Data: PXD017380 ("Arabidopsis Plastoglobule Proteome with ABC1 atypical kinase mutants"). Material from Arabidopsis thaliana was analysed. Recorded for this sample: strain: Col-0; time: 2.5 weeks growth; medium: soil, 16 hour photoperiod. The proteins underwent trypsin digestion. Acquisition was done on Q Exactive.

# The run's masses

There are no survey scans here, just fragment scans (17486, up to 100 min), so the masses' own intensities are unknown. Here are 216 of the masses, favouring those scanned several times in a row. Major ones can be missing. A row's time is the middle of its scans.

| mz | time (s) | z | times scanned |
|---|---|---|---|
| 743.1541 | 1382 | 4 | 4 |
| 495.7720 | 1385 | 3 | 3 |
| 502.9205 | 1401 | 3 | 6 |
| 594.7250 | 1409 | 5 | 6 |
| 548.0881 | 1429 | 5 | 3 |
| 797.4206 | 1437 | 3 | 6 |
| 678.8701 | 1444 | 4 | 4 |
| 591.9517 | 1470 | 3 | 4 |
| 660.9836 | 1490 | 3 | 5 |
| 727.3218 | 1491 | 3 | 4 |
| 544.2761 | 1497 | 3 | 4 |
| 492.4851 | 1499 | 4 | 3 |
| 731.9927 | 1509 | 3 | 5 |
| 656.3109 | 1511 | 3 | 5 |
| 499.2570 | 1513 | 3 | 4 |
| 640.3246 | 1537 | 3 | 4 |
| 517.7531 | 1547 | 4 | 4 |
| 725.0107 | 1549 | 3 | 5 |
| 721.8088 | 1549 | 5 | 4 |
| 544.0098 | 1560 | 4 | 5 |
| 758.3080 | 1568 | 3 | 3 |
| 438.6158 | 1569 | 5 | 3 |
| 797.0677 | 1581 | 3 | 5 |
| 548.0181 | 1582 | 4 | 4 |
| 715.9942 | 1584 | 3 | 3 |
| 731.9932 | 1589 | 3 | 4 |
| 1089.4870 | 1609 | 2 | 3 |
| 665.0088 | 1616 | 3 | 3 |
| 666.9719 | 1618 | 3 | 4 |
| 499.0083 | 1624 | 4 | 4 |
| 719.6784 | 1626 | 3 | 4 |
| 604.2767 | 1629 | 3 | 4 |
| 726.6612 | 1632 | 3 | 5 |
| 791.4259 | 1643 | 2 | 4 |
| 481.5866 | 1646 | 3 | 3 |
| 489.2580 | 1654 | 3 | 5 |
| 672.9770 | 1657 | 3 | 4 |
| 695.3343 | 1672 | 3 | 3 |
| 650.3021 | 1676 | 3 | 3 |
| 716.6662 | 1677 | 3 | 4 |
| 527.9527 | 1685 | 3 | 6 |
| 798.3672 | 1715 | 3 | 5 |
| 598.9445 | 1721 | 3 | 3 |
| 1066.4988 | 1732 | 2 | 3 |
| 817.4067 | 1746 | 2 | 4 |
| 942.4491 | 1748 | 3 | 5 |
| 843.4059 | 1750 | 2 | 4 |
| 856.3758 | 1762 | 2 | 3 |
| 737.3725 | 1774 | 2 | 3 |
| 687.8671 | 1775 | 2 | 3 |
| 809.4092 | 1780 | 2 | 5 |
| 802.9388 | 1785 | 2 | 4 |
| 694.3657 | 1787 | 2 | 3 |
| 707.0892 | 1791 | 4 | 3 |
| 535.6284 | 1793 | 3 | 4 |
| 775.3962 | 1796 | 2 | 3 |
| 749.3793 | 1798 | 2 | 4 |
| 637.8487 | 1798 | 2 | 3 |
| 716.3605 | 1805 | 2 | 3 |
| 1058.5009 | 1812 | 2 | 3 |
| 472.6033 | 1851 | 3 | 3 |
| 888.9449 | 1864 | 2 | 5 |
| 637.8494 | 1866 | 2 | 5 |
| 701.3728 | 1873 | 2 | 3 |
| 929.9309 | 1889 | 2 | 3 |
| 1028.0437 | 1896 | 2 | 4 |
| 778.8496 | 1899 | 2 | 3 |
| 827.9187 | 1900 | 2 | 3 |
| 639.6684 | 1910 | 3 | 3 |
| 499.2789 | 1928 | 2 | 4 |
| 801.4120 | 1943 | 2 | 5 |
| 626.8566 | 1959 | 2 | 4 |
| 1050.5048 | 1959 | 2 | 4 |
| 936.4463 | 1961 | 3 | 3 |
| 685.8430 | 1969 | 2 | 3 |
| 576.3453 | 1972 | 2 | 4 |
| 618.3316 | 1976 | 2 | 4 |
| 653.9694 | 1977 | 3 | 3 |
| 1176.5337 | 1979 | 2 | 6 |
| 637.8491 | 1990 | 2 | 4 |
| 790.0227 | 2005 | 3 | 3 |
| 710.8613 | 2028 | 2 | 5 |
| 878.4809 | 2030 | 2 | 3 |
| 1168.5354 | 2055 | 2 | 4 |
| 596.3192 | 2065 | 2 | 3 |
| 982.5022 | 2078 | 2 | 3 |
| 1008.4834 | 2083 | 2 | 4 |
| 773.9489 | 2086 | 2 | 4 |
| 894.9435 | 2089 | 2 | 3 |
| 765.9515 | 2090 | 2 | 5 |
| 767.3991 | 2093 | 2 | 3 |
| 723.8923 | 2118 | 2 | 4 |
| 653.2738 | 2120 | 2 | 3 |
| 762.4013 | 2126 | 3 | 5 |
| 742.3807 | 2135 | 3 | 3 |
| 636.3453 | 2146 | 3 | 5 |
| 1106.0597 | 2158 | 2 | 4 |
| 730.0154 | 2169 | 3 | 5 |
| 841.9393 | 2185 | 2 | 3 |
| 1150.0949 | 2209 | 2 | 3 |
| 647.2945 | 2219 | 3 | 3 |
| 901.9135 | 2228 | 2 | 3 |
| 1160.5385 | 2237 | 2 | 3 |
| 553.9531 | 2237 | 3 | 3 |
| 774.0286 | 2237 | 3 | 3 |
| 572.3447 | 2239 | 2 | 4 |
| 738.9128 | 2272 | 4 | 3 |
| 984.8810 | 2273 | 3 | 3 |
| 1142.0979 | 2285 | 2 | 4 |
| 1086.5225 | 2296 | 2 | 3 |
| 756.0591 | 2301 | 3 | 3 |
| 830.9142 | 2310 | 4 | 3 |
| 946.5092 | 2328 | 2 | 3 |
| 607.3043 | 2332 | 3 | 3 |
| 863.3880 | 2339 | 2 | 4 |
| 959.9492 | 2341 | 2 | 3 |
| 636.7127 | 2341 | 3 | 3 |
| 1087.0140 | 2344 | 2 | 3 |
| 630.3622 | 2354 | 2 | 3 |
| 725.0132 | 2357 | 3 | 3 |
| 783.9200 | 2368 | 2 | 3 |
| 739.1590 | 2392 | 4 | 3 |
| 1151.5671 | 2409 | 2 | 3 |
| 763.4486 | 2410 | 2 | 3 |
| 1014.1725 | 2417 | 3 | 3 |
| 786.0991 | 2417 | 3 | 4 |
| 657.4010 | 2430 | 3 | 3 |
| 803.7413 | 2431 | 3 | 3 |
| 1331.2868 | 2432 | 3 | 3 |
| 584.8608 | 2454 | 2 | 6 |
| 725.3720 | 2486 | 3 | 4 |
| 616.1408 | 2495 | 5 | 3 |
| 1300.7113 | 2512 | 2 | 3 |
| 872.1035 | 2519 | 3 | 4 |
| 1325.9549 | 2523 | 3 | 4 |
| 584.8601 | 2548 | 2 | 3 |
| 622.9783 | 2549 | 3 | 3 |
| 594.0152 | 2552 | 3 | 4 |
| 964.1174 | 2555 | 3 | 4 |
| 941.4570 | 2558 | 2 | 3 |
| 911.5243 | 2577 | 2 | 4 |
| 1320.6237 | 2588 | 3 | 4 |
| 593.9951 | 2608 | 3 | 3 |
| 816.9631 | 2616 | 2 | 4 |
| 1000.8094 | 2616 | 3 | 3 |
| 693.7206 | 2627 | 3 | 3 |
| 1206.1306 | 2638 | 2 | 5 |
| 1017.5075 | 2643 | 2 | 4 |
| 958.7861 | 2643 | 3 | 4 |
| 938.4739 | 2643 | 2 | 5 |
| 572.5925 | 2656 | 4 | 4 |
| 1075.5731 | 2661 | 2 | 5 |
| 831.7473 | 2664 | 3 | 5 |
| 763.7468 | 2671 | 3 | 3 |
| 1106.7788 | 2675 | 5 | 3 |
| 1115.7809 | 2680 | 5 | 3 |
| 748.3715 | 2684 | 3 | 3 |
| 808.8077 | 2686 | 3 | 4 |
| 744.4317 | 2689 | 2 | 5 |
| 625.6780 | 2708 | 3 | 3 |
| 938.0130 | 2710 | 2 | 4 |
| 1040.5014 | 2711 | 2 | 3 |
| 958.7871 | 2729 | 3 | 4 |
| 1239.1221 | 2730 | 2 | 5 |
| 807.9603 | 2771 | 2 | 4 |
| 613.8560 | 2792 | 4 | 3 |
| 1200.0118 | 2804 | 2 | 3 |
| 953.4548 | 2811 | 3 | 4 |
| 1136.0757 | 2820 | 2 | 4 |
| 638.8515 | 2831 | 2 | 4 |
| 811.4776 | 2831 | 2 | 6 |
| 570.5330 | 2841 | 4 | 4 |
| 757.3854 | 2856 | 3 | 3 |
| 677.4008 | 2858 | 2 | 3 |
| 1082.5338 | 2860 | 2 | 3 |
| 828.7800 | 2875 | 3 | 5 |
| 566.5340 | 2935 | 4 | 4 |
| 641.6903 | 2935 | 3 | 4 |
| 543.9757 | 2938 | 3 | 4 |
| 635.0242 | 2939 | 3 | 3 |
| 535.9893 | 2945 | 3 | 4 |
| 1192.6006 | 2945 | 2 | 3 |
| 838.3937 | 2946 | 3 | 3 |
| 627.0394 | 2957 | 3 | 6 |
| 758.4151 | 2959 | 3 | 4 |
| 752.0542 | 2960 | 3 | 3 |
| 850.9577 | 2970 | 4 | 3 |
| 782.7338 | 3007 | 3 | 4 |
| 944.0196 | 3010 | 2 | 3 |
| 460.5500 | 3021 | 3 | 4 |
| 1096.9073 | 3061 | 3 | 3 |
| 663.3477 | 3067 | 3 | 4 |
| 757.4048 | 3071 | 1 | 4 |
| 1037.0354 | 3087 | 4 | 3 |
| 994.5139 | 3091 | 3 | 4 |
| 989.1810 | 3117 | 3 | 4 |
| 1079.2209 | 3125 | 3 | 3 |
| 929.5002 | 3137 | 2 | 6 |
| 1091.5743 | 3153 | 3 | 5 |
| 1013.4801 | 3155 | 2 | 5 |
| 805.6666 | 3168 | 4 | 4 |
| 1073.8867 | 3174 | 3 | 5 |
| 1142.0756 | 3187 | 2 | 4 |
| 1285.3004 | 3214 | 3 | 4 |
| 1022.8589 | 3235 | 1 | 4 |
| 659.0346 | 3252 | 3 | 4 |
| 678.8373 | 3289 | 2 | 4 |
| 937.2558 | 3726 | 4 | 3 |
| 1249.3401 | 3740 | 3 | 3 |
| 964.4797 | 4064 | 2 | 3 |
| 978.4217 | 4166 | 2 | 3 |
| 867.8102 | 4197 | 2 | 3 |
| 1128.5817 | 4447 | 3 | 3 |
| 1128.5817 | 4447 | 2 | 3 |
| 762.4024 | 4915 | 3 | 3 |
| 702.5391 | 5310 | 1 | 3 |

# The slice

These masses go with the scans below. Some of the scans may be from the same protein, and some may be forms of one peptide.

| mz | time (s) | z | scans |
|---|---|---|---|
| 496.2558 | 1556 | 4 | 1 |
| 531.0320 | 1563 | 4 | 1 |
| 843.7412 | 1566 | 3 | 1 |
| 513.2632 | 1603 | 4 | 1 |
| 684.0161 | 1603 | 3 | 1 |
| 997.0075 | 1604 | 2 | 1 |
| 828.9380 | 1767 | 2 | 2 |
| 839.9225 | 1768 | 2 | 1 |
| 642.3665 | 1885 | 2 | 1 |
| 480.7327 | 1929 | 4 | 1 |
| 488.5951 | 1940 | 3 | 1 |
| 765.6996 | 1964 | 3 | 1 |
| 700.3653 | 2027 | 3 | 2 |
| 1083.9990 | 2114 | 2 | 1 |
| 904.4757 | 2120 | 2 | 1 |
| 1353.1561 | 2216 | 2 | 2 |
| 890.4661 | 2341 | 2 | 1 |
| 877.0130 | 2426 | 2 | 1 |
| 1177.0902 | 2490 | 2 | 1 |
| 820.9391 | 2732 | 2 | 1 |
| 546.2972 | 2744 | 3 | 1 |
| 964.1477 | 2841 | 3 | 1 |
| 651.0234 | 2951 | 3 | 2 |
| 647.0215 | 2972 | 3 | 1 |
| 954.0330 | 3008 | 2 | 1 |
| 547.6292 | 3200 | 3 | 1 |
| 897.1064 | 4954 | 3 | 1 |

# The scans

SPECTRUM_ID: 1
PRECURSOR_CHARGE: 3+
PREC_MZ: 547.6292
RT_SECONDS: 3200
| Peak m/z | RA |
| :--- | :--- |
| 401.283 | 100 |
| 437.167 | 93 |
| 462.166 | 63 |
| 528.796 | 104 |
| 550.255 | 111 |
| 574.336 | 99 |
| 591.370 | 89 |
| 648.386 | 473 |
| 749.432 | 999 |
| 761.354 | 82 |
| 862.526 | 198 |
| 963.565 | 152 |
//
Fragment annotation: y3 (401.283) | y4 (591.370) | y5 (648.386) | y6 (749.432) | y7 (862.526) | y8 (963.565) | b4 (437.167) | b5 (550.255) | y4-NH3 (574.336) | b7-H2O (761.354)
Leading candidate: SGYELQTLTGW[Trp->Kynurenin]LLR, fairly high
Source protein: Fructose-1,6-bisphosphatase 1, chloroplastic (CFBP1, P25851)

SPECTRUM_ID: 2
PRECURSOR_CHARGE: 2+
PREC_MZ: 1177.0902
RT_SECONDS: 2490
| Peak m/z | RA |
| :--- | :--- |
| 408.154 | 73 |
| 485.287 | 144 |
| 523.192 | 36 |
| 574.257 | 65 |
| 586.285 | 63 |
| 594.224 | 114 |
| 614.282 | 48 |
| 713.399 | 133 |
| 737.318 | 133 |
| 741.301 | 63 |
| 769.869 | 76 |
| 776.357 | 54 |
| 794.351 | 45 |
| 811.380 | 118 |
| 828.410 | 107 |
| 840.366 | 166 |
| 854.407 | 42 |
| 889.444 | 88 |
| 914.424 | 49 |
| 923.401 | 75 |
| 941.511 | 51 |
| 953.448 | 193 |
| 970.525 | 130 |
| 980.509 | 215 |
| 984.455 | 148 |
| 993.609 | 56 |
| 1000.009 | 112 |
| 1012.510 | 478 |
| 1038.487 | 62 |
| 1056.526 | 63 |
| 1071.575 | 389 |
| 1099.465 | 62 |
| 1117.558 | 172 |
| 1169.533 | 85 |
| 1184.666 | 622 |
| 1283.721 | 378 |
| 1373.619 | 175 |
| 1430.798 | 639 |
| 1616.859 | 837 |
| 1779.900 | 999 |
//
Fragment annotation: y8 (970.525) | y9 (1071.575) | y10 (1184.666) | y11 (1283.721) | y12 (1430.798) | y14 (1616.859) | y15 (1779.900) | y17^2+ (1012.510) | b5 (574.257) | b6 (737.318) | b7 (794.351) | b10 (1169.533) | y17-CH4SO^2+ (980.509) | y19-H2O^2+ (1117.558) | int. DPM[Oxidation]Y (523.192) | int. PM[Oxidation]YGE (594.224)
Leading candidate: TLDPM[Oxidation]YGEFVLTQENIEIPK, medium; TLDP[Oxidation]MYGEFVLTQENIEIPK, very low
Same sequence; the site is what is uncertain.
Source protein: Fructose-1,6-bisphosphatase 1, chloroplastic (CFBP1, P25851)

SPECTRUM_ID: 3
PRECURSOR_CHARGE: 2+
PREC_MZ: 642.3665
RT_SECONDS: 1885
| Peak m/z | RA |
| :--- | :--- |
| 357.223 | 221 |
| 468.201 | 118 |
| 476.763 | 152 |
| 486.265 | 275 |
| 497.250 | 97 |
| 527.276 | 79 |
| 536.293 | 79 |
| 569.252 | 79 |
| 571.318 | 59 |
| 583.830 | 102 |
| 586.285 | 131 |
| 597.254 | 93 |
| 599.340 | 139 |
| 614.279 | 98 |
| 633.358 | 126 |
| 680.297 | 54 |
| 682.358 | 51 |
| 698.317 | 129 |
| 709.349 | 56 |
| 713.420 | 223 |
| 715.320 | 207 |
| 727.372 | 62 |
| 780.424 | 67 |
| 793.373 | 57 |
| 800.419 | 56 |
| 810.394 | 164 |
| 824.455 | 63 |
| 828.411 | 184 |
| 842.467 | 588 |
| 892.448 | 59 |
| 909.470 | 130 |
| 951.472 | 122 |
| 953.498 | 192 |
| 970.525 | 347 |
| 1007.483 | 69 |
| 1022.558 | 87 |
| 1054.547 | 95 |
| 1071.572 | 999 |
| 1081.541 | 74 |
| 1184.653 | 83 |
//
Fragment annotation: y6 (713.420) | y7 (842.467) | y8 (970.525) | y9 (1071.572) | y9^2+ (536.293) | y10 (1184.653) | b5 (571.318) | y7-H2O (824.455) | y8-NH3 (953.498) | y8-H2O^2+ (476.763) | y9-NH3 (1054.547) | y9-H2O^2+ (527.276) | y10-H2O^2+ (583.830) | b7-H2O (780.424) | b8-H2O (909.470) | b9-H2O (1022.558) | p-H2O^2+ (633.358)
Leading candidate: VLTQENIEIPK, high
Source protein: Fructose-1,6-bisphosphatase 1, chloroplastic (CFBP1, P25851)

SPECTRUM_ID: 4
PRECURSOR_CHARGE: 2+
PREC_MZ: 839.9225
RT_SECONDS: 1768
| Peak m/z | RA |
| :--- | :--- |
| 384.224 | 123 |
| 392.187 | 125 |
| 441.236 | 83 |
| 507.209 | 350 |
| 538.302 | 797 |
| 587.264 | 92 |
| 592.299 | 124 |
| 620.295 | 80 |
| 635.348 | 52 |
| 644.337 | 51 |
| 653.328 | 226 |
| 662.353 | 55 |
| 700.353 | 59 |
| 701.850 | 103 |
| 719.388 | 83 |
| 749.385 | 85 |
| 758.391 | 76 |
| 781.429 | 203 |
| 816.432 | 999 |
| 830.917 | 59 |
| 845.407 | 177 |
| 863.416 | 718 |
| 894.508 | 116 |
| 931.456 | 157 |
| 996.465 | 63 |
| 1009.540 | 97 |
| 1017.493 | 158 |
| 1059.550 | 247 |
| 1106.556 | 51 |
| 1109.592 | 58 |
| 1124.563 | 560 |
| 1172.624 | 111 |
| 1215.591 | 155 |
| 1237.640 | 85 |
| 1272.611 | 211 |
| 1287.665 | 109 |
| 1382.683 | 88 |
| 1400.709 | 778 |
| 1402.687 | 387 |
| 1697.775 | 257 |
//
Fragment annotation: y6 (662.353) | y8 (816.432) | y9 (931.456) | y10 (1059.550) | y11 (1172.624) | y12 (1287.665) | y12^2+ (644.337) | y13 (1402.687) | y13^2+ (701.850) | y14^2+ (758.391) | b3 (392.187) | b4 (507.209) | b5 (620.295) | b7 (863.416) | b9 (1017.493) | b11 (1215.591) | b12 (1272.611) | b13 (1400.709) | b14^2+ (749.385) | b7-H2O (845.407) | a5 (592.299) | p-H2O^2+ (830.917) | int. PTGK (384.224) | int. PGPTGK (538.302)
Leading candidate: YIDDLKDPGPTGKPY, high
Source protein: Fructose-1,6-bisphosphatase 1, chloroplastic (CFBP1, P25851)

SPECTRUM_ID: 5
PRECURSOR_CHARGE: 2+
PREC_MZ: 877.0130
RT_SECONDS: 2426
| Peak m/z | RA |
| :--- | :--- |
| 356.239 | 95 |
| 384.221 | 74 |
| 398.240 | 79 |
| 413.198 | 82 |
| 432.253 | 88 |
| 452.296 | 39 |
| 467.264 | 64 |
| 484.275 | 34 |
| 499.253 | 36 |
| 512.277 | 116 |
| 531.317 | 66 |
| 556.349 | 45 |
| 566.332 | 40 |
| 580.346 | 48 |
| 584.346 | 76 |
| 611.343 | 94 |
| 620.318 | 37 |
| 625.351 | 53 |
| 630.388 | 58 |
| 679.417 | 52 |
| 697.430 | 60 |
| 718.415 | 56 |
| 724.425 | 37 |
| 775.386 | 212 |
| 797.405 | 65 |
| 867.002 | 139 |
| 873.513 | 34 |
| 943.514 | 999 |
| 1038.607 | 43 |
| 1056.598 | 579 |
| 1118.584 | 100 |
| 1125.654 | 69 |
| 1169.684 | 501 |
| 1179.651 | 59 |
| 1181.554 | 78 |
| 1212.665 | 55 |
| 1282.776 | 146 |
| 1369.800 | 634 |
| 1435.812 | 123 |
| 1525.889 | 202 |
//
Fragment annotation: -
Leading candidate: no confident match

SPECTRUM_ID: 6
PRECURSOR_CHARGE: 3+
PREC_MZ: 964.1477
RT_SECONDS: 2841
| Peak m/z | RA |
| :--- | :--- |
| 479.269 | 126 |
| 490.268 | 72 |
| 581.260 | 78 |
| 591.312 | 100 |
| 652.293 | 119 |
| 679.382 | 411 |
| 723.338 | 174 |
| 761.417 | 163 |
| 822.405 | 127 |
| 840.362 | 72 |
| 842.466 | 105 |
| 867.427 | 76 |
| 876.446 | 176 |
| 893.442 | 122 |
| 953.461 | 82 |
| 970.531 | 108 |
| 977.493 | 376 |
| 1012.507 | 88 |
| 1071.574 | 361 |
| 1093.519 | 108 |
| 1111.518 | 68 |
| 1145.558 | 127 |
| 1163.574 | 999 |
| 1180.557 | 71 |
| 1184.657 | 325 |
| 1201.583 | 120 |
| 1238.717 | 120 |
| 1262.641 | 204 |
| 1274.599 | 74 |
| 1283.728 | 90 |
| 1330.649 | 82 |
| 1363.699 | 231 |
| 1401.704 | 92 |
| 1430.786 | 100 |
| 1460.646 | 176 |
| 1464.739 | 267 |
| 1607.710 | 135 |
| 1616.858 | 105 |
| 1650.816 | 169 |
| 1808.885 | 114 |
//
Relative to scan 3, the neutral mass is about 1606.70 Da heavier. The peaks in common include that scan's y7, y8, y9 and y10.
Fragment annotation: y7 (842.466) | y8 (970.531) | y9 (1071.574) | y10 (1184.657) | y11 (1283.728) | y12 (1430.786) | y14 (1616.858) | y17^2+ (1012.507) | b8 (867.427) | b10 (1111.518) | b13 (1460.646) | b14 (1607.710) | b10-H2O (1093.519)
Leading candidate: GVFSFTLDPM[Oxidation]YGEFVLTQENIEIPK, fairly high
Source protein: Fructose-1,6-bisphosphatase 1, chloroplastic (CFBP1, P25851)

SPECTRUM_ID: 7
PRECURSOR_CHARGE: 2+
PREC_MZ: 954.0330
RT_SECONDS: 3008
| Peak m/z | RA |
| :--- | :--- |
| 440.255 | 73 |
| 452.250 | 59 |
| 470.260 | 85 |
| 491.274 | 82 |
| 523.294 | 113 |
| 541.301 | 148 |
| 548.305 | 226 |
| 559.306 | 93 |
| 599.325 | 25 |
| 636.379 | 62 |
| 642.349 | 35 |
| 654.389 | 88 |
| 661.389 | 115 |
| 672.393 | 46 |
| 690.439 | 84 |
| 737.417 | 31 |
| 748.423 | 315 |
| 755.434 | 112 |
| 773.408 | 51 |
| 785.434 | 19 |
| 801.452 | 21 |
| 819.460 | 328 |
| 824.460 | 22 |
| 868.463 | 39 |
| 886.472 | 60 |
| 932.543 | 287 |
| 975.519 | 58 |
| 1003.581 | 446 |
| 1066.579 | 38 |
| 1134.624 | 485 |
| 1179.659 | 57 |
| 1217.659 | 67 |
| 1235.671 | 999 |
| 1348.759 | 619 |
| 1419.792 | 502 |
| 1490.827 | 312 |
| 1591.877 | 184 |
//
Fragment annotation: y6 (548.305) | y7 (661.389) | y8 (748.423) | y9 (819.460) | y10 (932.543) | y11 (1003.581) | y12 (1134.624) | y13 (1235.671) | y14 (1348.759) | y15 (1419.792) | y16 (1490.827) | y17 (1591.877) | b6 (559.306) | b7 (672.393) | b10 (975.519) | y9-H2O (801.452) | y13-H2O (1217.659) | b5-H2O (470.260) | b6-H2O (541.301) | b7-H2O (654.389) | b8-H2O (755.434) | b9-H2O (886.472)
Leading candidate: TTLTAALTMALASIGSSVAK, high
Source protein: Elongation factor Tu, chloroplastic (TUFA, P17745)

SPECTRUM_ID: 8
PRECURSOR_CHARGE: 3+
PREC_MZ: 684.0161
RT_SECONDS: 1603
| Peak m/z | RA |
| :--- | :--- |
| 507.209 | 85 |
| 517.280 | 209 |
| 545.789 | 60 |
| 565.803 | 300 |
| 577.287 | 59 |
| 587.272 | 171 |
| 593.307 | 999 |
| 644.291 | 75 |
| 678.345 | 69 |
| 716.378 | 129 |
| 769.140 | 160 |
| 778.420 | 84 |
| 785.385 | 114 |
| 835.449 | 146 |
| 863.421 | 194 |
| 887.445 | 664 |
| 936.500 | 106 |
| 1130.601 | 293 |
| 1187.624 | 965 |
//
Relative to scan 4, the neutral mass is about 371.20 Da heavier. Recurring here: scan 4's b4 and b7. Moved by the same mass, divided by the ion's charge: scan 4's y8 to 1187.624 (y11 here), y13^2+ to 887.445 (y16^2+ here).
Fragment annotation: y5 (593.307) | y6 (778.420) | y7 (835.449) | y8 (936.500) | y9^2+ (517.280) | y10^2+ (545.789) | y11 (1187.624) | y16^2+ (887.445) | b4 (507.209) | b7 (863.421) | p-NH3^3+ (678.345)
Leading candidate: YIDDLKDPGPTGK[Carbamidomethyl]PYSAR, fairly high
Source protein: Fructose-1,6-bisphosphatase 1, chloroplastic (CFBP1, P25851)

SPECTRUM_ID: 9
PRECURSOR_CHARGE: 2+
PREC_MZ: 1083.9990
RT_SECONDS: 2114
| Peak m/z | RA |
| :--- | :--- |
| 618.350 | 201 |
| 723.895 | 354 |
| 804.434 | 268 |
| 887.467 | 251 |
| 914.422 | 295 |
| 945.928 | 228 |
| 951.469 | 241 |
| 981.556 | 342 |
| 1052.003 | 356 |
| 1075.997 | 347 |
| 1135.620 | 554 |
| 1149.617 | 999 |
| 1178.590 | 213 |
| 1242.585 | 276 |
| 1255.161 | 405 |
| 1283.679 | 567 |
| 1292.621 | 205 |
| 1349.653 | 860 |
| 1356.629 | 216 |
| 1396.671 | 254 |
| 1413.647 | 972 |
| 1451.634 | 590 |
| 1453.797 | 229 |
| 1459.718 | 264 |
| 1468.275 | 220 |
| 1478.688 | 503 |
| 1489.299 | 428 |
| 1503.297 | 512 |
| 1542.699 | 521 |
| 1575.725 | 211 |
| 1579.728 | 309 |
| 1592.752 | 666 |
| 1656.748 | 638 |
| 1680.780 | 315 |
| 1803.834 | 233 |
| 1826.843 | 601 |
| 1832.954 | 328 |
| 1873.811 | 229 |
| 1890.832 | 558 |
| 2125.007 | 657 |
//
Fragment annotation: y5 (618.350) | y6 (804.434) | y7 (951.469) | y9 (1242.585) | y10 (1356.629) | y11 (1413.647) | y12 (1542.699) | y13 (1656.748) | y14 (1803.834) | y15 (1890.832) | y15^2+ (945.928) | y7-CH4SO (887.467) | y9-CH4SO (1178.590) | y11-CH4SO (1349.653) | y13-CH4SO (1592.752) | y15-CH4SO (1826.843) | y15-NH3 (1873.811) | p-CH4SO^2+ (1052.003)
Leading candidate: IYSFNEGNYQM[Oxidation]WDDKLK, high
Source protein: Fructose-1,6-bisphosphatase 1, chloroplastic (CFBP1, P25851)

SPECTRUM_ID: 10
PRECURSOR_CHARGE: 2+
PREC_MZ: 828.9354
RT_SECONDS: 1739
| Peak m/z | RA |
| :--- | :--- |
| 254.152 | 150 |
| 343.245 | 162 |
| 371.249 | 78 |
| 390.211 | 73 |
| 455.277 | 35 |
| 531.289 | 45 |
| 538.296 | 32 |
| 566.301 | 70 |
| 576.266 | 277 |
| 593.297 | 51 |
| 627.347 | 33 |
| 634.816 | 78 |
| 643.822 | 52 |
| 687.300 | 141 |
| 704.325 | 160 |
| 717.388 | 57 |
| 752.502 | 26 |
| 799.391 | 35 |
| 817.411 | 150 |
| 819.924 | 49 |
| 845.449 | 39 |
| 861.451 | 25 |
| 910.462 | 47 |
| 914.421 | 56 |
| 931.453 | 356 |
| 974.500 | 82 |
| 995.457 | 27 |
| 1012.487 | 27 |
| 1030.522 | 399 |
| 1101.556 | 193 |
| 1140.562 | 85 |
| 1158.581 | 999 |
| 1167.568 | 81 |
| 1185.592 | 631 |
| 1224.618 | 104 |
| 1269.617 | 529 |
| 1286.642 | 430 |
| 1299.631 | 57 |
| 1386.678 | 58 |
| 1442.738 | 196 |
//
Fragment annotation: y5 (576.266) | y6 (704.325) | y7 (817.411) | y8 (931.453) | y9 (1030.522) | y10 (1101.556) | y11 (1158.581) | y12 (1286.642) | y12^2+ (643.822) | y14 (1442.738) | b7 (627.347) | y6-NH3 (687.300) | y8-NH3 (914.421) | y11-H2O (1140.562) | y12-NH3 (1269.617) | y12-H2O^2+ (634.816) | b3-H2O (254.152) | b6-H2O (538.296) | p-H2O^2+ (819.924)
Leading candidate: LTGVQGAVNIQGEDQK, high
Source protein: Fructose-1,6-bisphosphatase 1, chloroplastic (CFBP1, P25851)

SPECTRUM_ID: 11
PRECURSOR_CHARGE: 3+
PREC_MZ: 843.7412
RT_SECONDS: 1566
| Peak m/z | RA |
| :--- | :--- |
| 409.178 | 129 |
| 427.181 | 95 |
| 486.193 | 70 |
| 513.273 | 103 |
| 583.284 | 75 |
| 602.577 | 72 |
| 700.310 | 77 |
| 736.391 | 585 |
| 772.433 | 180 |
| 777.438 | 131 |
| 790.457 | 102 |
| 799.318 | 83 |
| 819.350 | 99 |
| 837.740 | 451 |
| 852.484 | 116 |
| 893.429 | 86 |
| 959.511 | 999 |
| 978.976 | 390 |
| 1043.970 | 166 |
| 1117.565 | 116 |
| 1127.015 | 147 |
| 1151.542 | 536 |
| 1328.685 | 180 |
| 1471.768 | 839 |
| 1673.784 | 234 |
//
Fragment annotation: y9 (959.511) | y14 (1471.768) | y14^2+ (736.391) | y18^2+ (978.976) | y21^2+ (1151.542) | b4-NH3 (427.181) | b21-NH3^2+ (1127.015) | p-H2O^3+ (837.740) | int. ENQN (486.193)
Leading candidate: QVDTENQNEPAESKPASETVDLK, low
Source protein: hypothetical protein (AXX17_At3g22870, A0A178VM21), if the peptide is right

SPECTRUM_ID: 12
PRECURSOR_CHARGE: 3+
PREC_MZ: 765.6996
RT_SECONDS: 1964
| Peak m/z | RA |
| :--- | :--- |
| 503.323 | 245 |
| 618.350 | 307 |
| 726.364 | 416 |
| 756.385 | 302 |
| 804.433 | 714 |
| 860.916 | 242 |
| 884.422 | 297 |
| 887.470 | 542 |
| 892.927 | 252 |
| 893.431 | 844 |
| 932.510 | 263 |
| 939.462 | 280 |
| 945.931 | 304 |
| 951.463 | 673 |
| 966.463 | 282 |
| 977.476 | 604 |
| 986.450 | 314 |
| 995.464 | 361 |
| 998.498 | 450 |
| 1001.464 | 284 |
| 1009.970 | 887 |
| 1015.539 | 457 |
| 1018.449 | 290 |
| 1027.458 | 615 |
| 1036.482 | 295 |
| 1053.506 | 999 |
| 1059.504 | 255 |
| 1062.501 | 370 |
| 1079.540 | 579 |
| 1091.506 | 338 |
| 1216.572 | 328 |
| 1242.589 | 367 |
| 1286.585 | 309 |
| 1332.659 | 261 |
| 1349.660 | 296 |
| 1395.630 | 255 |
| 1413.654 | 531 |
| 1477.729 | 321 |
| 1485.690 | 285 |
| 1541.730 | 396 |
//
Relative to scan 9, this peptide measures about 128.09 Da heavier. Moved by the same mass, divided by the ion's charge: scan 9's y6 to 932.510 (y7 here), y7 to 1079.540 (y8 here), y11 to 1541.730 (y12 here), y15^2+ to 1009.970 (y16^2+ here).
Fragment annotation: y7 (932.510) | y8 (1079.540) | y12 (1541.730) | y14^2+ (892.927) | y15^2+ (966.463) | y16^2+ (1009.970) | y17^2+ (1091.506) | y14-CH4SO^2+ (860.916) | y14-NH3^2+ (884.422) | y16-NH3^2+ (1001.464) | y17-CH4SO^2+ (1059.504)
Leading candidate: IYSFNEGNYQM[Oxidation]WDDKLKK, fairly high
Source protein: Fructose-1,6-bisphosphatase 1, chloroplastic (CFBP1, P25851)

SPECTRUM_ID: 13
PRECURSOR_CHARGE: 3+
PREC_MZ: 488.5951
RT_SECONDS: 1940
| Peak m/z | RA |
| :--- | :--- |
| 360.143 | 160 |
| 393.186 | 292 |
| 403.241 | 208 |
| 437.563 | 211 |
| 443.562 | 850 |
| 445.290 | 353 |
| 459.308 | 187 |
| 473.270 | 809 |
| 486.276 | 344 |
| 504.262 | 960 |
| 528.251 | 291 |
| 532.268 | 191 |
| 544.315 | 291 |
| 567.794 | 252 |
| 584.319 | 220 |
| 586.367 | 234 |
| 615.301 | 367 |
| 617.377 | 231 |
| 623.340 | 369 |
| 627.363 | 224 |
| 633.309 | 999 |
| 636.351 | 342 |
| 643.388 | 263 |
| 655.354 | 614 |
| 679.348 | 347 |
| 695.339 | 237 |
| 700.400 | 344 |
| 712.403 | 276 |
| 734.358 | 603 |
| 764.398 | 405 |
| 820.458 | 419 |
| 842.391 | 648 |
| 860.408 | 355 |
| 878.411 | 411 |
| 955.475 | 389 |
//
Fragment annotation: y4 (504.262) | y5 (633.309) | y6 (734.358) | y8 (878.411) | b4 (473.270) | b5 (586.367) | b6 (643.388) | y5-H2O (615.301) | y8-H2O (860.408) | b7-H2O (712.403) | int. TEE (360.143) | int. PLYIG (544.315)
Leading candidate: VPLYIGSTEEVEK, high
Source protein: Fructose-1,6-bisphosphatase 1, chloroplastic (CFBP1, P25851)

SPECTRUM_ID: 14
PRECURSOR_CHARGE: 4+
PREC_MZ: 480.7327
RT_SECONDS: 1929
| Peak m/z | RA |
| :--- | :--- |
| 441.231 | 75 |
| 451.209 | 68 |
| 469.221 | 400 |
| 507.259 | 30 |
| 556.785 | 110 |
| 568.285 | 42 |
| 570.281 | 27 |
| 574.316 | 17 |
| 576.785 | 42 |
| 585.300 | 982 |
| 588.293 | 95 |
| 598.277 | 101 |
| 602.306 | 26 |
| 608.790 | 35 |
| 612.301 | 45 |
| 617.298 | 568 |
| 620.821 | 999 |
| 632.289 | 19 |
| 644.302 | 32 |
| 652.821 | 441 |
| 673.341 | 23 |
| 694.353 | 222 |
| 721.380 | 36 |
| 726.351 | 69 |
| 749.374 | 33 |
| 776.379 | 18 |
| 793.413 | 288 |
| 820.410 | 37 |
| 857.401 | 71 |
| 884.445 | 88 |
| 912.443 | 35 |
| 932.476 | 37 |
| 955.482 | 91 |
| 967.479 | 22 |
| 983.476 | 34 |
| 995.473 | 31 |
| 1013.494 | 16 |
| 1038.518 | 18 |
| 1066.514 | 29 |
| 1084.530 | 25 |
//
Fragment annotation: y4 (632.289) | y6 (857.401) | y7 (1013.494) | y7^2+ (507.259) | y9^2+ (617.298) | y10^2+ (652.821) | y11^2+ (726.351) | b4 (469.221) | y9-CH4SO^2+ (585.300) | y9-NH3^2+ (608.790) | y10-CH4SO^2+ (620.821) | y10-NH3^2+ (644.302) | y11-CH4SO^2+ (694.353) | b4-H2O (451.209) | b5-H2O (598.277)
Leading candidate: HSPFFAGYRPQFYM[Oxidation]R, fairly high
Source protein: Elongation factor Tu, chloroplastic (TUFA, P17745)

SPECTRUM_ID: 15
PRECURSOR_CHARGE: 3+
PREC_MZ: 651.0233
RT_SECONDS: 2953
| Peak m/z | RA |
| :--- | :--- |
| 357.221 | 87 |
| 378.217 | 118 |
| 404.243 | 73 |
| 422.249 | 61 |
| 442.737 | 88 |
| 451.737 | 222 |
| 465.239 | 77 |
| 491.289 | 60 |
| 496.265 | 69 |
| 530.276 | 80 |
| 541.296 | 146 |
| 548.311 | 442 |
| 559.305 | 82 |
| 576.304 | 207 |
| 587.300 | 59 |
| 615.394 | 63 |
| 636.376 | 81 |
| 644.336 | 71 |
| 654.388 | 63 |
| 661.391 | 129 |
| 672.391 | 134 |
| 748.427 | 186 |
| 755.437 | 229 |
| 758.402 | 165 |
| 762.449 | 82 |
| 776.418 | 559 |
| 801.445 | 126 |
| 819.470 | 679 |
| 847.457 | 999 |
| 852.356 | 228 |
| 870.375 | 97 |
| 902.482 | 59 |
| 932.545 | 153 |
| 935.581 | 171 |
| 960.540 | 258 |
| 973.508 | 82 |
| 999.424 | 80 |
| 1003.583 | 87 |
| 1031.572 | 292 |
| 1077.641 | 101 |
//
Compared with scan 7, the neutral mass is about 44.00 Da heavier. Recurring here: that scan's b6, b7, y6 and y7.
Fragment annotation: y4 (404.243) | y5 (491.289) | y6 (548.311) | y7 (661.391) | y8 (776.418) | y9 (847.457) | y10 (960.540) | y11 (1031.572) | b6 (559.305) | b7 (672.391) | y8-H2O (758.402) | b6-H2O (541.296) | b7-H2O (654.388) | b8-H2O (755.437) | b9-H2O (902.482) | b10-H2O (973.508)
Leading candidate: TTLTAALTM[Oxidation]ALAS[Formyl]IGSSVAK, fairly high
Source protein: Elongation factor Tu, chloroplastic (TUFA, P17745)

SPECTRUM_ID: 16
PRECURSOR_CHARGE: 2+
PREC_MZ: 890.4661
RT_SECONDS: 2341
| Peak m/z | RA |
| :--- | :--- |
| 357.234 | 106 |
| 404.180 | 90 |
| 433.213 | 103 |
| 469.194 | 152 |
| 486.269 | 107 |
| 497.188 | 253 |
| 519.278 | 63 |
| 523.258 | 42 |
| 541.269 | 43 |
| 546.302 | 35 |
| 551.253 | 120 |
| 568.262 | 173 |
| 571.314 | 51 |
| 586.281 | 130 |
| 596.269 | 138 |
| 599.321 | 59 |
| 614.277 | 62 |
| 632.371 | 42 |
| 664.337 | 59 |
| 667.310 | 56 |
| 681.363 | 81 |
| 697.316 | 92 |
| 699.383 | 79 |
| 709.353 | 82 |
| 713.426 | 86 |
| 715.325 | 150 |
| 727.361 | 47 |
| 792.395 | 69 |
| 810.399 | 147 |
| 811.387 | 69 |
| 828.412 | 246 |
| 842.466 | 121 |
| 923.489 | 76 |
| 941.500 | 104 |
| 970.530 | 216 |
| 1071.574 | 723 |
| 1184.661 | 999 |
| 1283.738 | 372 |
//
Relative to scan 3, this peptide measures about 496.20 Da heavier. Shared peaks include that scan's y6, y7, y8, y9 and y10.
Fragment annotation: y6 (713.426) | y7 (842.466) | y8 (970.530) | y9 (1071.574) | y10 (1184.661) | y11 (1283.738) | b5 (596.269) | b6 (709.353) | b7 (810.399) | b7-H2O (792.395) | a6 (681.363) | int. GEFV (433.213)
Leading candidate: YGEFVLTQENIEIPK, fairly high
Source protein: Fructose-1,6-bisphosphatase 1, chloroplastic (CFBP1, P25851)

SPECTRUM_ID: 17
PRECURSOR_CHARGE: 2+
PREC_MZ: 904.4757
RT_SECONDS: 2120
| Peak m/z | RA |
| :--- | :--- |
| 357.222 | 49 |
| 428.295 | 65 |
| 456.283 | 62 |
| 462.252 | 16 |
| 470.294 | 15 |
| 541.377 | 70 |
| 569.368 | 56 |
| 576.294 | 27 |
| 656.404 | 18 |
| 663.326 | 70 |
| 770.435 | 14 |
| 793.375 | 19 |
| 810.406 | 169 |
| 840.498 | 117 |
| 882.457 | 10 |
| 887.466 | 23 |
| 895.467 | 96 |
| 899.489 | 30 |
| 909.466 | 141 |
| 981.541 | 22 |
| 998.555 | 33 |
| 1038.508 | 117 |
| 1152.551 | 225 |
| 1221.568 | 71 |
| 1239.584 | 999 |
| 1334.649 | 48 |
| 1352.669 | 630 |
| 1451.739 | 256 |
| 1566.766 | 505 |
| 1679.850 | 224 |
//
Fragment annotation: y3 (462.252) | y4 (576.294) | y5 (663.326) | y7 (909.466) | y8 (1038.508) | y9 (1152.551) | y10 (1239.584) | y11 (1352.669) | y12 (1451.739) | y13 (1566.766) | y14 (1679.850) | b4 (456.283) | b5 (569.368) | b6 (656.404) | b8 (899.489) | b9 (998.555) | y6-NH3 (793.375) | y10-H2O (1221.568) | y11-H2O (1334.649) | b8-NH3 (882.457) | a5 (541.377) | p-H2O^2+ (895.467)
Leading candidate: KLDVISNEVFSNC[Carbamidomethyl]LR[Methyl], fairly high
Source protein: Fructose-1,6-bisphosphatase 1, chloroplastic (CFBP1, P25851)

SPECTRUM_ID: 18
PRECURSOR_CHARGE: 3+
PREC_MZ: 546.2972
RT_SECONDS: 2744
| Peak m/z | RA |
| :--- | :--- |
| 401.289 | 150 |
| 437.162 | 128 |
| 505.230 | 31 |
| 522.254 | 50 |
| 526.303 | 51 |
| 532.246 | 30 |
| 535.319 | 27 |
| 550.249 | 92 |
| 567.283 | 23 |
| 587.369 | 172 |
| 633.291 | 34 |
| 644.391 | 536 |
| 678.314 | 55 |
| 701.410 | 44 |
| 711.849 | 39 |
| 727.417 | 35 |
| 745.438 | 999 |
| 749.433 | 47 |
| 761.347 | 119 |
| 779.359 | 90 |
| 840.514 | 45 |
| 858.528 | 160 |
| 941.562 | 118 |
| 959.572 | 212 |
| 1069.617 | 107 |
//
Against scan 1, this peptide measures about 4.00 Da lighter. The peaks in common include scan 1's b5 and y3. Moved by the same mass: scan 1's y4 to 587.369, y5 to 644.391, y6 to 745.438, y7 to 858.528, y8 to 959.572.
Fragment annotation: y3 (401.289) | y4 (587.369) | y5 (644.391) | y6 (745.438) | y7 (858.528) | y8 (959.572) | b5 (550.249) | b6 (678.314) | b7 (779.359) | y7-H2O (840.514) | y8-H2O (941.562) | y9-H2O (1069.617) | y9-H2O^2+ (535.319) | b5-H2O (532.246) | b7-H2O (761.347) | a5 (522.254)
Leading candidate: SGYELQTLTGWLLR, high
Source protein: Fructose-1,6-bisphosphatase 1, chloroplastic (CFBP1, P25851)

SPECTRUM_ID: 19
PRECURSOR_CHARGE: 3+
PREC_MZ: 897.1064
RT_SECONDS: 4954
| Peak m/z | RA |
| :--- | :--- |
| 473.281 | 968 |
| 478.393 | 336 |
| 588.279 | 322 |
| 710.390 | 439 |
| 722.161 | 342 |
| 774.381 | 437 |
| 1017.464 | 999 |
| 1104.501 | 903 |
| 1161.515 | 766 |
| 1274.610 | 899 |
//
Fragment annotation: y7 (774.381) | y10 (1017.464) | y11 (1104.501) | b6 (588.279) | b12 (1161.515) | b13 (1274.610)
Leading candidate: NMITGAAQMDGAILVVSGADGPM[Oxidation]PQTK, low
Source protein: Elongation factor Tu, chloroplastic (TUFA, P17745), if the peptide is right

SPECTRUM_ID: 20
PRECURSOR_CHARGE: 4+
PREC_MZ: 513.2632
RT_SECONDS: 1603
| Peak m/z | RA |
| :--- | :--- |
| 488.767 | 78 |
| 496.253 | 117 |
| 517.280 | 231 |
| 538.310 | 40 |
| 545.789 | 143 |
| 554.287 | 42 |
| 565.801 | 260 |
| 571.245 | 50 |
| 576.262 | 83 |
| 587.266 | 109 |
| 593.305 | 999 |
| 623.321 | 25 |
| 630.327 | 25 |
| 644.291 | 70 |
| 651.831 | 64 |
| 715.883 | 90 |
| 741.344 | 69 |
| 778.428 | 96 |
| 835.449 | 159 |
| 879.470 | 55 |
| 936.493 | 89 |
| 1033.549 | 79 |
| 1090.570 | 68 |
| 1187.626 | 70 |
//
Same neutral mass as scan 8, at another charge and at about the same time. Shared peaks include that scan's y5, y6, y7, y8, y9^2+, y10^2+ and y11.
Fragment annotation: y4 (496.253) | y5 (593.305) | y6 (778.428) | y7 (835.449) | y8 (936.493) | y9 (1033.549) | y9^2+ (517.280) | y10 (1090.570) | y10^2+ (545.789) | y11 (1187.626) | y12^2+ (651.831) | y13^2+ (715.883)
Leading candidate: YIDDLKDPGPTGK[Carbamidomethyl]PYSAR, fairly high
Source protein: Fructose-1,6-bisphosphatase 1, chloroplastic (CFBP1, P25851)

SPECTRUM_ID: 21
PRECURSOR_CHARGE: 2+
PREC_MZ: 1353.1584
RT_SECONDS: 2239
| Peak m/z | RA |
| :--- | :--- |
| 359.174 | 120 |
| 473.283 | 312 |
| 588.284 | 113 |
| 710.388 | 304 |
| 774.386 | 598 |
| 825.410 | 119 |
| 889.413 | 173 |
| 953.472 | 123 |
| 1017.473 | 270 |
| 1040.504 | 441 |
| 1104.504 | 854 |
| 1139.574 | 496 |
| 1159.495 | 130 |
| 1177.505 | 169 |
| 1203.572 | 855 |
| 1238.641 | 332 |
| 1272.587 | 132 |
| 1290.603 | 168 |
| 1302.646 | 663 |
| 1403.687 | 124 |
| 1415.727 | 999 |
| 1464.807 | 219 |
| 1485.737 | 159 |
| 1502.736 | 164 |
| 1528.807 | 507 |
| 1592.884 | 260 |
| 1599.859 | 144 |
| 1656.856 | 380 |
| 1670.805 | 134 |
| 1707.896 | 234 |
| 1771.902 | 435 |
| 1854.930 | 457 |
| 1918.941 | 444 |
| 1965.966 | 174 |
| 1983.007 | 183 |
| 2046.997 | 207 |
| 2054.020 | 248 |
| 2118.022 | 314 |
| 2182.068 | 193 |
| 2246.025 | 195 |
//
Fragment annotation: y7 (774.386) | y8 (889.413) | y10 (1017.473) | y11 (1104.504) | y12 (1203.572) | y13 (1302.646) | y14 (1415.727) | y15 (1528.807) | y16 (1599.859) | y17 (1656.856) | y18 (1771.902) | y19 (1918.941) | y20 (2046.997) | y21 (2118.022) | b3 (359.174) | b6 (588.284) | b12 (1177.505) | b13 (1290.603) | b14 (1403.687) | b15 (1502.736) | y7-CH4SO (710.388) | y8-CH4SO (825.410) | y10-CH4SO (953.472) | y11-CH4SO (1040.504) | y12-CH4SO (1139.574) | y13-CH4SO (1238.641) | y15-CH4SO (1464.807) | y18-CH4SO (1707.896) | y19-CH4SO (1854.930) | y20-CH4SO (1983.007) | b12-H2O (1159.495) | b13-H2O (1272.587)
Leading candidate: NMITGAAQM[Oxidation]DGAILVVSGADGPM[Oxidation]PQTK, high
Source protein: Elongation factor Tu, chloroplastic (TUFA, P17745)

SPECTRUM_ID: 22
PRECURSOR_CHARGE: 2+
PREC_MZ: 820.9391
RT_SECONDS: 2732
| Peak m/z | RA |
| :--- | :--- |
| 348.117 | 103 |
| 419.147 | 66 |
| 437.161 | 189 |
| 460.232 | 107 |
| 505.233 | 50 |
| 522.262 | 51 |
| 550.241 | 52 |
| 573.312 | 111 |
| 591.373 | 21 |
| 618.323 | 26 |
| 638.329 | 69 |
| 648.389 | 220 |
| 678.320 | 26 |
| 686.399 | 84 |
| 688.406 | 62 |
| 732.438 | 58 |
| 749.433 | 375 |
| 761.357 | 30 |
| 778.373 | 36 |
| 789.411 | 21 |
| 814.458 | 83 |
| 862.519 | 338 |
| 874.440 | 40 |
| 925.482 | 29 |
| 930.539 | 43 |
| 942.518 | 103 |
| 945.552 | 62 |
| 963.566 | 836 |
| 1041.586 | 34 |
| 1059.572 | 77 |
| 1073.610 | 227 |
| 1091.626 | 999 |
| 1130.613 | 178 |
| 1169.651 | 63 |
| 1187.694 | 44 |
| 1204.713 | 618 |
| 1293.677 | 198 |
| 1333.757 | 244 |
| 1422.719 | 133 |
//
Same neutral mass as scan 1, at another charge, but 8 min earlier. The peaks in common include that scan's y5, y6, y7 and y8.
Fragment annotation: y5 (648.389) | y6 (749.433) | y7 (862.519) | y8 (963.566) | y9 (1091.626) | y10 (1204.713) | y11 (1333.757) | b6 (678.320) | y8-H2O (945.552) | y9-H2O (1073.610) | y10-NH3 (1187.694) | b7-H2O (761.357) | b8-H2O (874.440)
Leading candidate: SGYELQTLTGW[Trp->Kynurenin]LLR, fairly high
Source protein: Fructose-1,6-bisphosphatase 1, chloroplastic (CFBP1, P25851)

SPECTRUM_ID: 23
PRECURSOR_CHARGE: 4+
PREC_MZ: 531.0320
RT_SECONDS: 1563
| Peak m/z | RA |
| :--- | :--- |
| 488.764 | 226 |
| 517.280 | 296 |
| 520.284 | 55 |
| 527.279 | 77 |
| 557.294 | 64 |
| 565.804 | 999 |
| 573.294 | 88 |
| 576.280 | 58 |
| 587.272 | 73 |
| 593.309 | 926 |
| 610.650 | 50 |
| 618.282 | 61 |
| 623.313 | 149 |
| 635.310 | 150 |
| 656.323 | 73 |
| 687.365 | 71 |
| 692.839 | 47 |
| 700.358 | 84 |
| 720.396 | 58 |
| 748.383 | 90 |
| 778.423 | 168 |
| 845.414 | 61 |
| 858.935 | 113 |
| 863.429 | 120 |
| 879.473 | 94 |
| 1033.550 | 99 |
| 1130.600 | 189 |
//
Fragment annotation: y5 (593.309) | y7 (778.423) | y8 (879.473) | y9^2+ (488.764) | y10 (1033.550) | y10^2+ (517.280) | y11 (1130.600) | y11^2+ (565.804) | y12^2+ (623.313) | y13^2+ (687.365) | y16^2+ (858.935) | y17^3+ (610.650) | b4 (520.284) | b5 (635.310) | b6 (748.383) | b10^2+ (573.294) | y5-NH3 (576.280) | y11-NH3^2+ (557.294) | b5-NH3 (618.282) | a6 (720.396)
Leading candidate: KYIDDLKDPGPTGKPYSAR, high
Source protein: Fructose-1,6-bisphosphatase 1, chloroplastic (CFBP1, P25851)

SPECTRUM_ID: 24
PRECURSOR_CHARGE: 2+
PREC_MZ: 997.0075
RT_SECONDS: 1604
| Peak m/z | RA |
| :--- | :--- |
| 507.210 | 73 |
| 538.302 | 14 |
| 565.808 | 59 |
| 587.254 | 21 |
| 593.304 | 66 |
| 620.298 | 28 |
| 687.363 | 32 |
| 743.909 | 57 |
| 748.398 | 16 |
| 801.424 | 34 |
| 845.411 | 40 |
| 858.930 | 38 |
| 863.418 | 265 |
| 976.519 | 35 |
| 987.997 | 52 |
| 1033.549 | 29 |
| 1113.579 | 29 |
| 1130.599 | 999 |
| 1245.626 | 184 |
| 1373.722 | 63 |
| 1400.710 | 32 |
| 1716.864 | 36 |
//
Relative to scan 20, the neutral mass is about 57.02 Da lighter. Shared peaks include scan 20's y5. Shifted by that mass, divided by the ion's charge: scan 20's y9 to 976.519, y10 to 1033.549, y11 to 1130.599, y13^2+ to 687.363.
Fragment annotation: y5 (593.304) | y9 (976.519) | y10 (1033.549) | y11 (1130.599) | y11^2+ (565.808) | y12 (1245.626) | y13 (1373.722) | y13^2+ (687.363) | y14^2+ (743.909) | y15^2+ (801.424) | y16 (1716.864) | y16^2+ (858.930) | b4 (507.210) | b5 (620.298) | b6 (748.398) | b7 (863.418) | b13 (1400.710) | y11-NH3 (1113.579) | b7-H2O (845.411) | p-H2O^2+ (987.997) | int. PGPTGK (538.302)
Leading candidate: YIDDLKDPGPTGKPYSAR, high
Source protein: Fructose-1,6-bisphosphatase 1, chloroplastic (CFBP1, P25851)

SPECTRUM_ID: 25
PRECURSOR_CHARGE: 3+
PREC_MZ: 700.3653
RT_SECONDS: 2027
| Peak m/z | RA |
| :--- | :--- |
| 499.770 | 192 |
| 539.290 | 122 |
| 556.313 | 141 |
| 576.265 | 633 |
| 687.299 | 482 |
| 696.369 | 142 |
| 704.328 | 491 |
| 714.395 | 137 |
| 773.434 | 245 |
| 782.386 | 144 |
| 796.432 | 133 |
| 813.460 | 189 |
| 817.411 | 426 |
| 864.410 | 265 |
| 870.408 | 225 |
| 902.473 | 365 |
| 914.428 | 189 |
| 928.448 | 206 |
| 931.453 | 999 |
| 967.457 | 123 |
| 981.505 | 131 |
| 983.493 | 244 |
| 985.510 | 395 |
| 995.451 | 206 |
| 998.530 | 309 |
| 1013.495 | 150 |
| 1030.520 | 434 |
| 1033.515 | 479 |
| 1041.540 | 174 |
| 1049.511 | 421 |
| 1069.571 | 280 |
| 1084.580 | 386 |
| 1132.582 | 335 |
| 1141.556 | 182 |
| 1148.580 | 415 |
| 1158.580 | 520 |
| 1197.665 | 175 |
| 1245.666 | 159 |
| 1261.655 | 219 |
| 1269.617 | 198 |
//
Against scan 10, the neutral mass is about 442.22 Da heavier. Recurring here: scan 10's y5, y6, y7, y8, y9 and y11. Shifted by that mass: that scan's b7 to 1069.571 (b12 here).
Fragment annotation: y5 (576.265) | y6 (704.328) | y7 (817.411) | y8 (931.453) | y9 (1030.520) | y11 (1158.580) | b6 (556.313) | b9 (813.460) | b11 (998.530) | b12 (1069.571) | y6-NH3 (687.299) | y8-NH3 (914.428) | y9-NH3 (1013.495) | y11-NH3 (1141.556) | y12-NH3 (1269.617) | b6-NH3 (539.290) | b8-H2O (696.369) | b9-NH3 (796.432) | b11-NH3 (981.505)
Leading candidate: AGISNLTGVQGAVNIQGEDQK, fairly high
Source protein: Fructose-1,6-bisphosphatase 1, chloroplastic (CFBP1, P25851)
Another precursor seems to contribute: LM[Oxidation]EYGNMLVMEQENVKR (3+), giving y6 (773.434) | y7 (902.473) | y8 (1033.515) | y9 (1132.582) | y10 (1245.666)

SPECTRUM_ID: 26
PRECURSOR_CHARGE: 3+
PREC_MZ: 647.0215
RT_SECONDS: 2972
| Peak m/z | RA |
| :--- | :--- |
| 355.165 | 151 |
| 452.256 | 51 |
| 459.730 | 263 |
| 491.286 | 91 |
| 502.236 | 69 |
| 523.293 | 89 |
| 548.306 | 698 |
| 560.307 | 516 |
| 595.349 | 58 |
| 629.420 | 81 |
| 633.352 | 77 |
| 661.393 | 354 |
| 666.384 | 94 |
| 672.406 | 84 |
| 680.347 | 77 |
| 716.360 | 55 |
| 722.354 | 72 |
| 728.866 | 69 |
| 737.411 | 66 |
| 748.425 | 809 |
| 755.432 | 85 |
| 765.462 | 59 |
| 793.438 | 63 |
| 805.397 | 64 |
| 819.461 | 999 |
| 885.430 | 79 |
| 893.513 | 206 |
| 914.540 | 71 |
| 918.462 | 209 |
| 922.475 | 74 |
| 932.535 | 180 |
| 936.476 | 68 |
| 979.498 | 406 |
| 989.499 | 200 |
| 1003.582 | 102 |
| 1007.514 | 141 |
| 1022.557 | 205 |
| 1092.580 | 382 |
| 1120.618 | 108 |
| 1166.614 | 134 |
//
Fragment annotation: y5 (491.286) | y6 (548.306) | y7 (661.393) | y8 (748.425) | y9 (819.461) | y11 (1003.582) | y12 (1166.614) | b9 (936.476) | b10 (1007.514) | y10-H2O (914.540) | b8-H2O (755.432) | b9-H2O (918.462) | b10-H2O (989.499)
Leading candidate: TTLTAALTM[Dioxidation]ALASIGSSVAK, low
Source protein: Elongation factor Tu, chloroplastic (TUFA, P17745), if the peptide is right

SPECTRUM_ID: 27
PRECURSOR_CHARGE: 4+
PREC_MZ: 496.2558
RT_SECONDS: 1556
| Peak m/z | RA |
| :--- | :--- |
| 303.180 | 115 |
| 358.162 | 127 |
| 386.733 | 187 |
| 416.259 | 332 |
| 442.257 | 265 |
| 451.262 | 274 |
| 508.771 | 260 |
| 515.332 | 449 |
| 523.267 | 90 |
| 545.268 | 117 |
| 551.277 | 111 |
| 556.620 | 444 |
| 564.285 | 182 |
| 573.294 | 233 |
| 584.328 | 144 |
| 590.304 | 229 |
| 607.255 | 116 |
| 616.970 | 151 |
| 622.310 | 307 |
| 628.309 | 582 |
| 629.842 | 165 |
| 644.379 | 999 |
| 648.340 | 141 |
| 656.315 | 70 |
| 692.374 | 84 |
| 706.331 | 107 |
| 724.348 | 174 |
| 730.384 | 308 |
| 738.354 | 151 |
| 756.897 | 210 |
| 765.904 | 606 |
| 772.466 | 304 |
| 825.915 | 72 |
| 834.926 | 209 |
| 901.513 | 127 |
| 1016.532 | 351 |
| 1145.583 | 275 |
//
Fragment annotation: y2 (303.180) | y3 (416.259) | y4 (515.332) | y5 (644.379) | y6 (772.466) | y6^2+ (386.733) | y7 (901.513) | y7^2+ (451.262) | y8 (1016.532) | y8^2+ (508.771) | y9 (1145.583) | y9^2+ (573.294) | y10^2+ (629.842) | y12^2+ (730.384) | y13^2+ (765.904) | y14^3+ (556.620) | y15^3+ (590.304) | y16^3+ (628.309) | b5 (523.267) | b7 (724.348) | y7-H2O^2+ (442.257) | y9-H2O^2+ (564.285) | y13-H2O^2+ (756.897) | y14-NH3^2+ (825.915) | b7-H2O (706.331) | int. LED (358.162)
Leading candidate: VNTHASNLEDEKEVLQR, high
Source protein: MAR-binding filament-like protein 1 (MFP1, Q9LW85)

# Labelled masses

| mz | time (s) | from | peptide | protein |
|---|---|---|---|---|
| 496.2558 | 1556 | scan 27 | VNTHASNLEDEKEVLQR | MFP1 |
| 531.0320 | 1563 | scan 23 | KYIDDLKDPGPTGKPYSAR | CFBP1 |
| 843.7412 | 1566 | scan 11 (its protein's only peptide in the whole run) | QVDTENQNEPAESKPASETVDLK (uncertain) | hypothetical protein (A0A178VM21), if the peptide is right (rests on one peptide) |
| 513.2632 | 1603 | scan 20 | YIDDLKDPGPTGK[Carbamidomethyl]PYSAR | CFBP1 |
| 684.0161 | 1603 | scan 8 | YIDDLKDPGPTGK[Carbamidomethyl]PYSAR | CFBP1 |
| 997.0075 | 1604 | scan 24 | YIDDLKDPGPTGKPYSAR | CFBP1 |
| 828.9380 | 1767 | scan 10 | LTGVQGAVNIQGEDQK | CFBP1 |
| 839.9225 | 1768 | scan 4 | YIDDLKDPGPTGKPY | CFBP1 |
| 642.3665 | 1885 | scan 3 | VLTQENIEIPK | CFBP1 |
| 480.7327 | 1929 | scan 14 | HSPFFAGYRPQFYM[Oxidation]R | TUFA |
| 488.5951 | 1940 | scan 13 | VPLYIGSTEEVEK | CFBP1 |
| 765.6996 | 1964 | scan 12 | IYSFNEGNYQM[Oxidation]WDDKLKK | CFBP1 |
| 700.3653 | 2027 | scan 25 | AGISNLTGVQGAVNIQGEDQK | CFBP1 |
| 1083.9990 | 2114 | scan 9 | IYSFNEGNYQM[Oxidation]WDDKLK | CFBP1 |
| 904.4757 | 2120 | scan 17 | KLDVISNEVFSNC[Carbamidomethyl]LR[Methyl] | CFBP1 |
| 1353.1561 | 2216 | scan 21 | NMITGAAQM[Oxidation]DGAILVVSGADGPM[Oxidation]PQTK | TUFA |
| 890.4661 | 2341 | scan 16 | YGEFVLTQENIEIPK | CFBP1 |
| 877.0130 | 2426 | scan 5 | unassigned | - |
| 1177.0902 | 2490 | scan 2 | TLDPM[Oxidation]YGEFVLTQENIEIPK (site uncertain) | CFBP1 |
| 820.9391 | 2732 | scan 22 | SGYELQTLTGW[Trp->Kynurenin]LLR | CFBP1 |
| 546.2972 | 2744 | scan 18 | SGYELQTLTGWLLR | CFBP1 |
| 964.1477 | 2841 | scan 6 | GVFSFTLDPM[Oxidation]YGEFVLTQENIEIPK | CFBP1 |
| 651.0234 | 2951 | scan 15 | TTLTAALTM[Oxidation]ALAS[Formyl]IGSSVAK | TUFA |
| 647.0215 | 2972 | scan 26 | TTLTAALTM[Dioxidation]ALASIGSSVAK (only a guess) | TUFA, if the peptide is right |
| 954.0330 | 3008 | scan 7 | TTLTAALTMALASIGSSVAK | TUFA |
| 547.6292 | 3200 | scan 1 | SGYELQTLTGW[Trp->Kynurenin]LLR | CFBP1 |
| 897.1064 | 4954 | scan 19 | NMITGAAQMDGAILVVSGADGPM[Oxidation]PQTK (uncertain) | TUFA, if the peptide is right |

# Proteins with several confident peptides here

- Scans 1, 2, 3, 4, 6, 8, 9, 10, 12, 13, 16, 17, 18, 20, 22, 23, 24 and 25: 14 peptides of Fructose-1,6-bisphosphatase 1, chloroplastic (CFBP1, P25851). These scans cover residues 76-89, 121-156, 265-289, 293-328 and 399-411 of its 417 residues.
- Scans 7, 14, 15 and 21: 3 peptides of Elongation factor Tu, chloroplastic (TUFA, P17745). These scans cover residues 93-112, 158-184 and 397-411 of its 476 residues. Scans 19 and 26 may belong here too.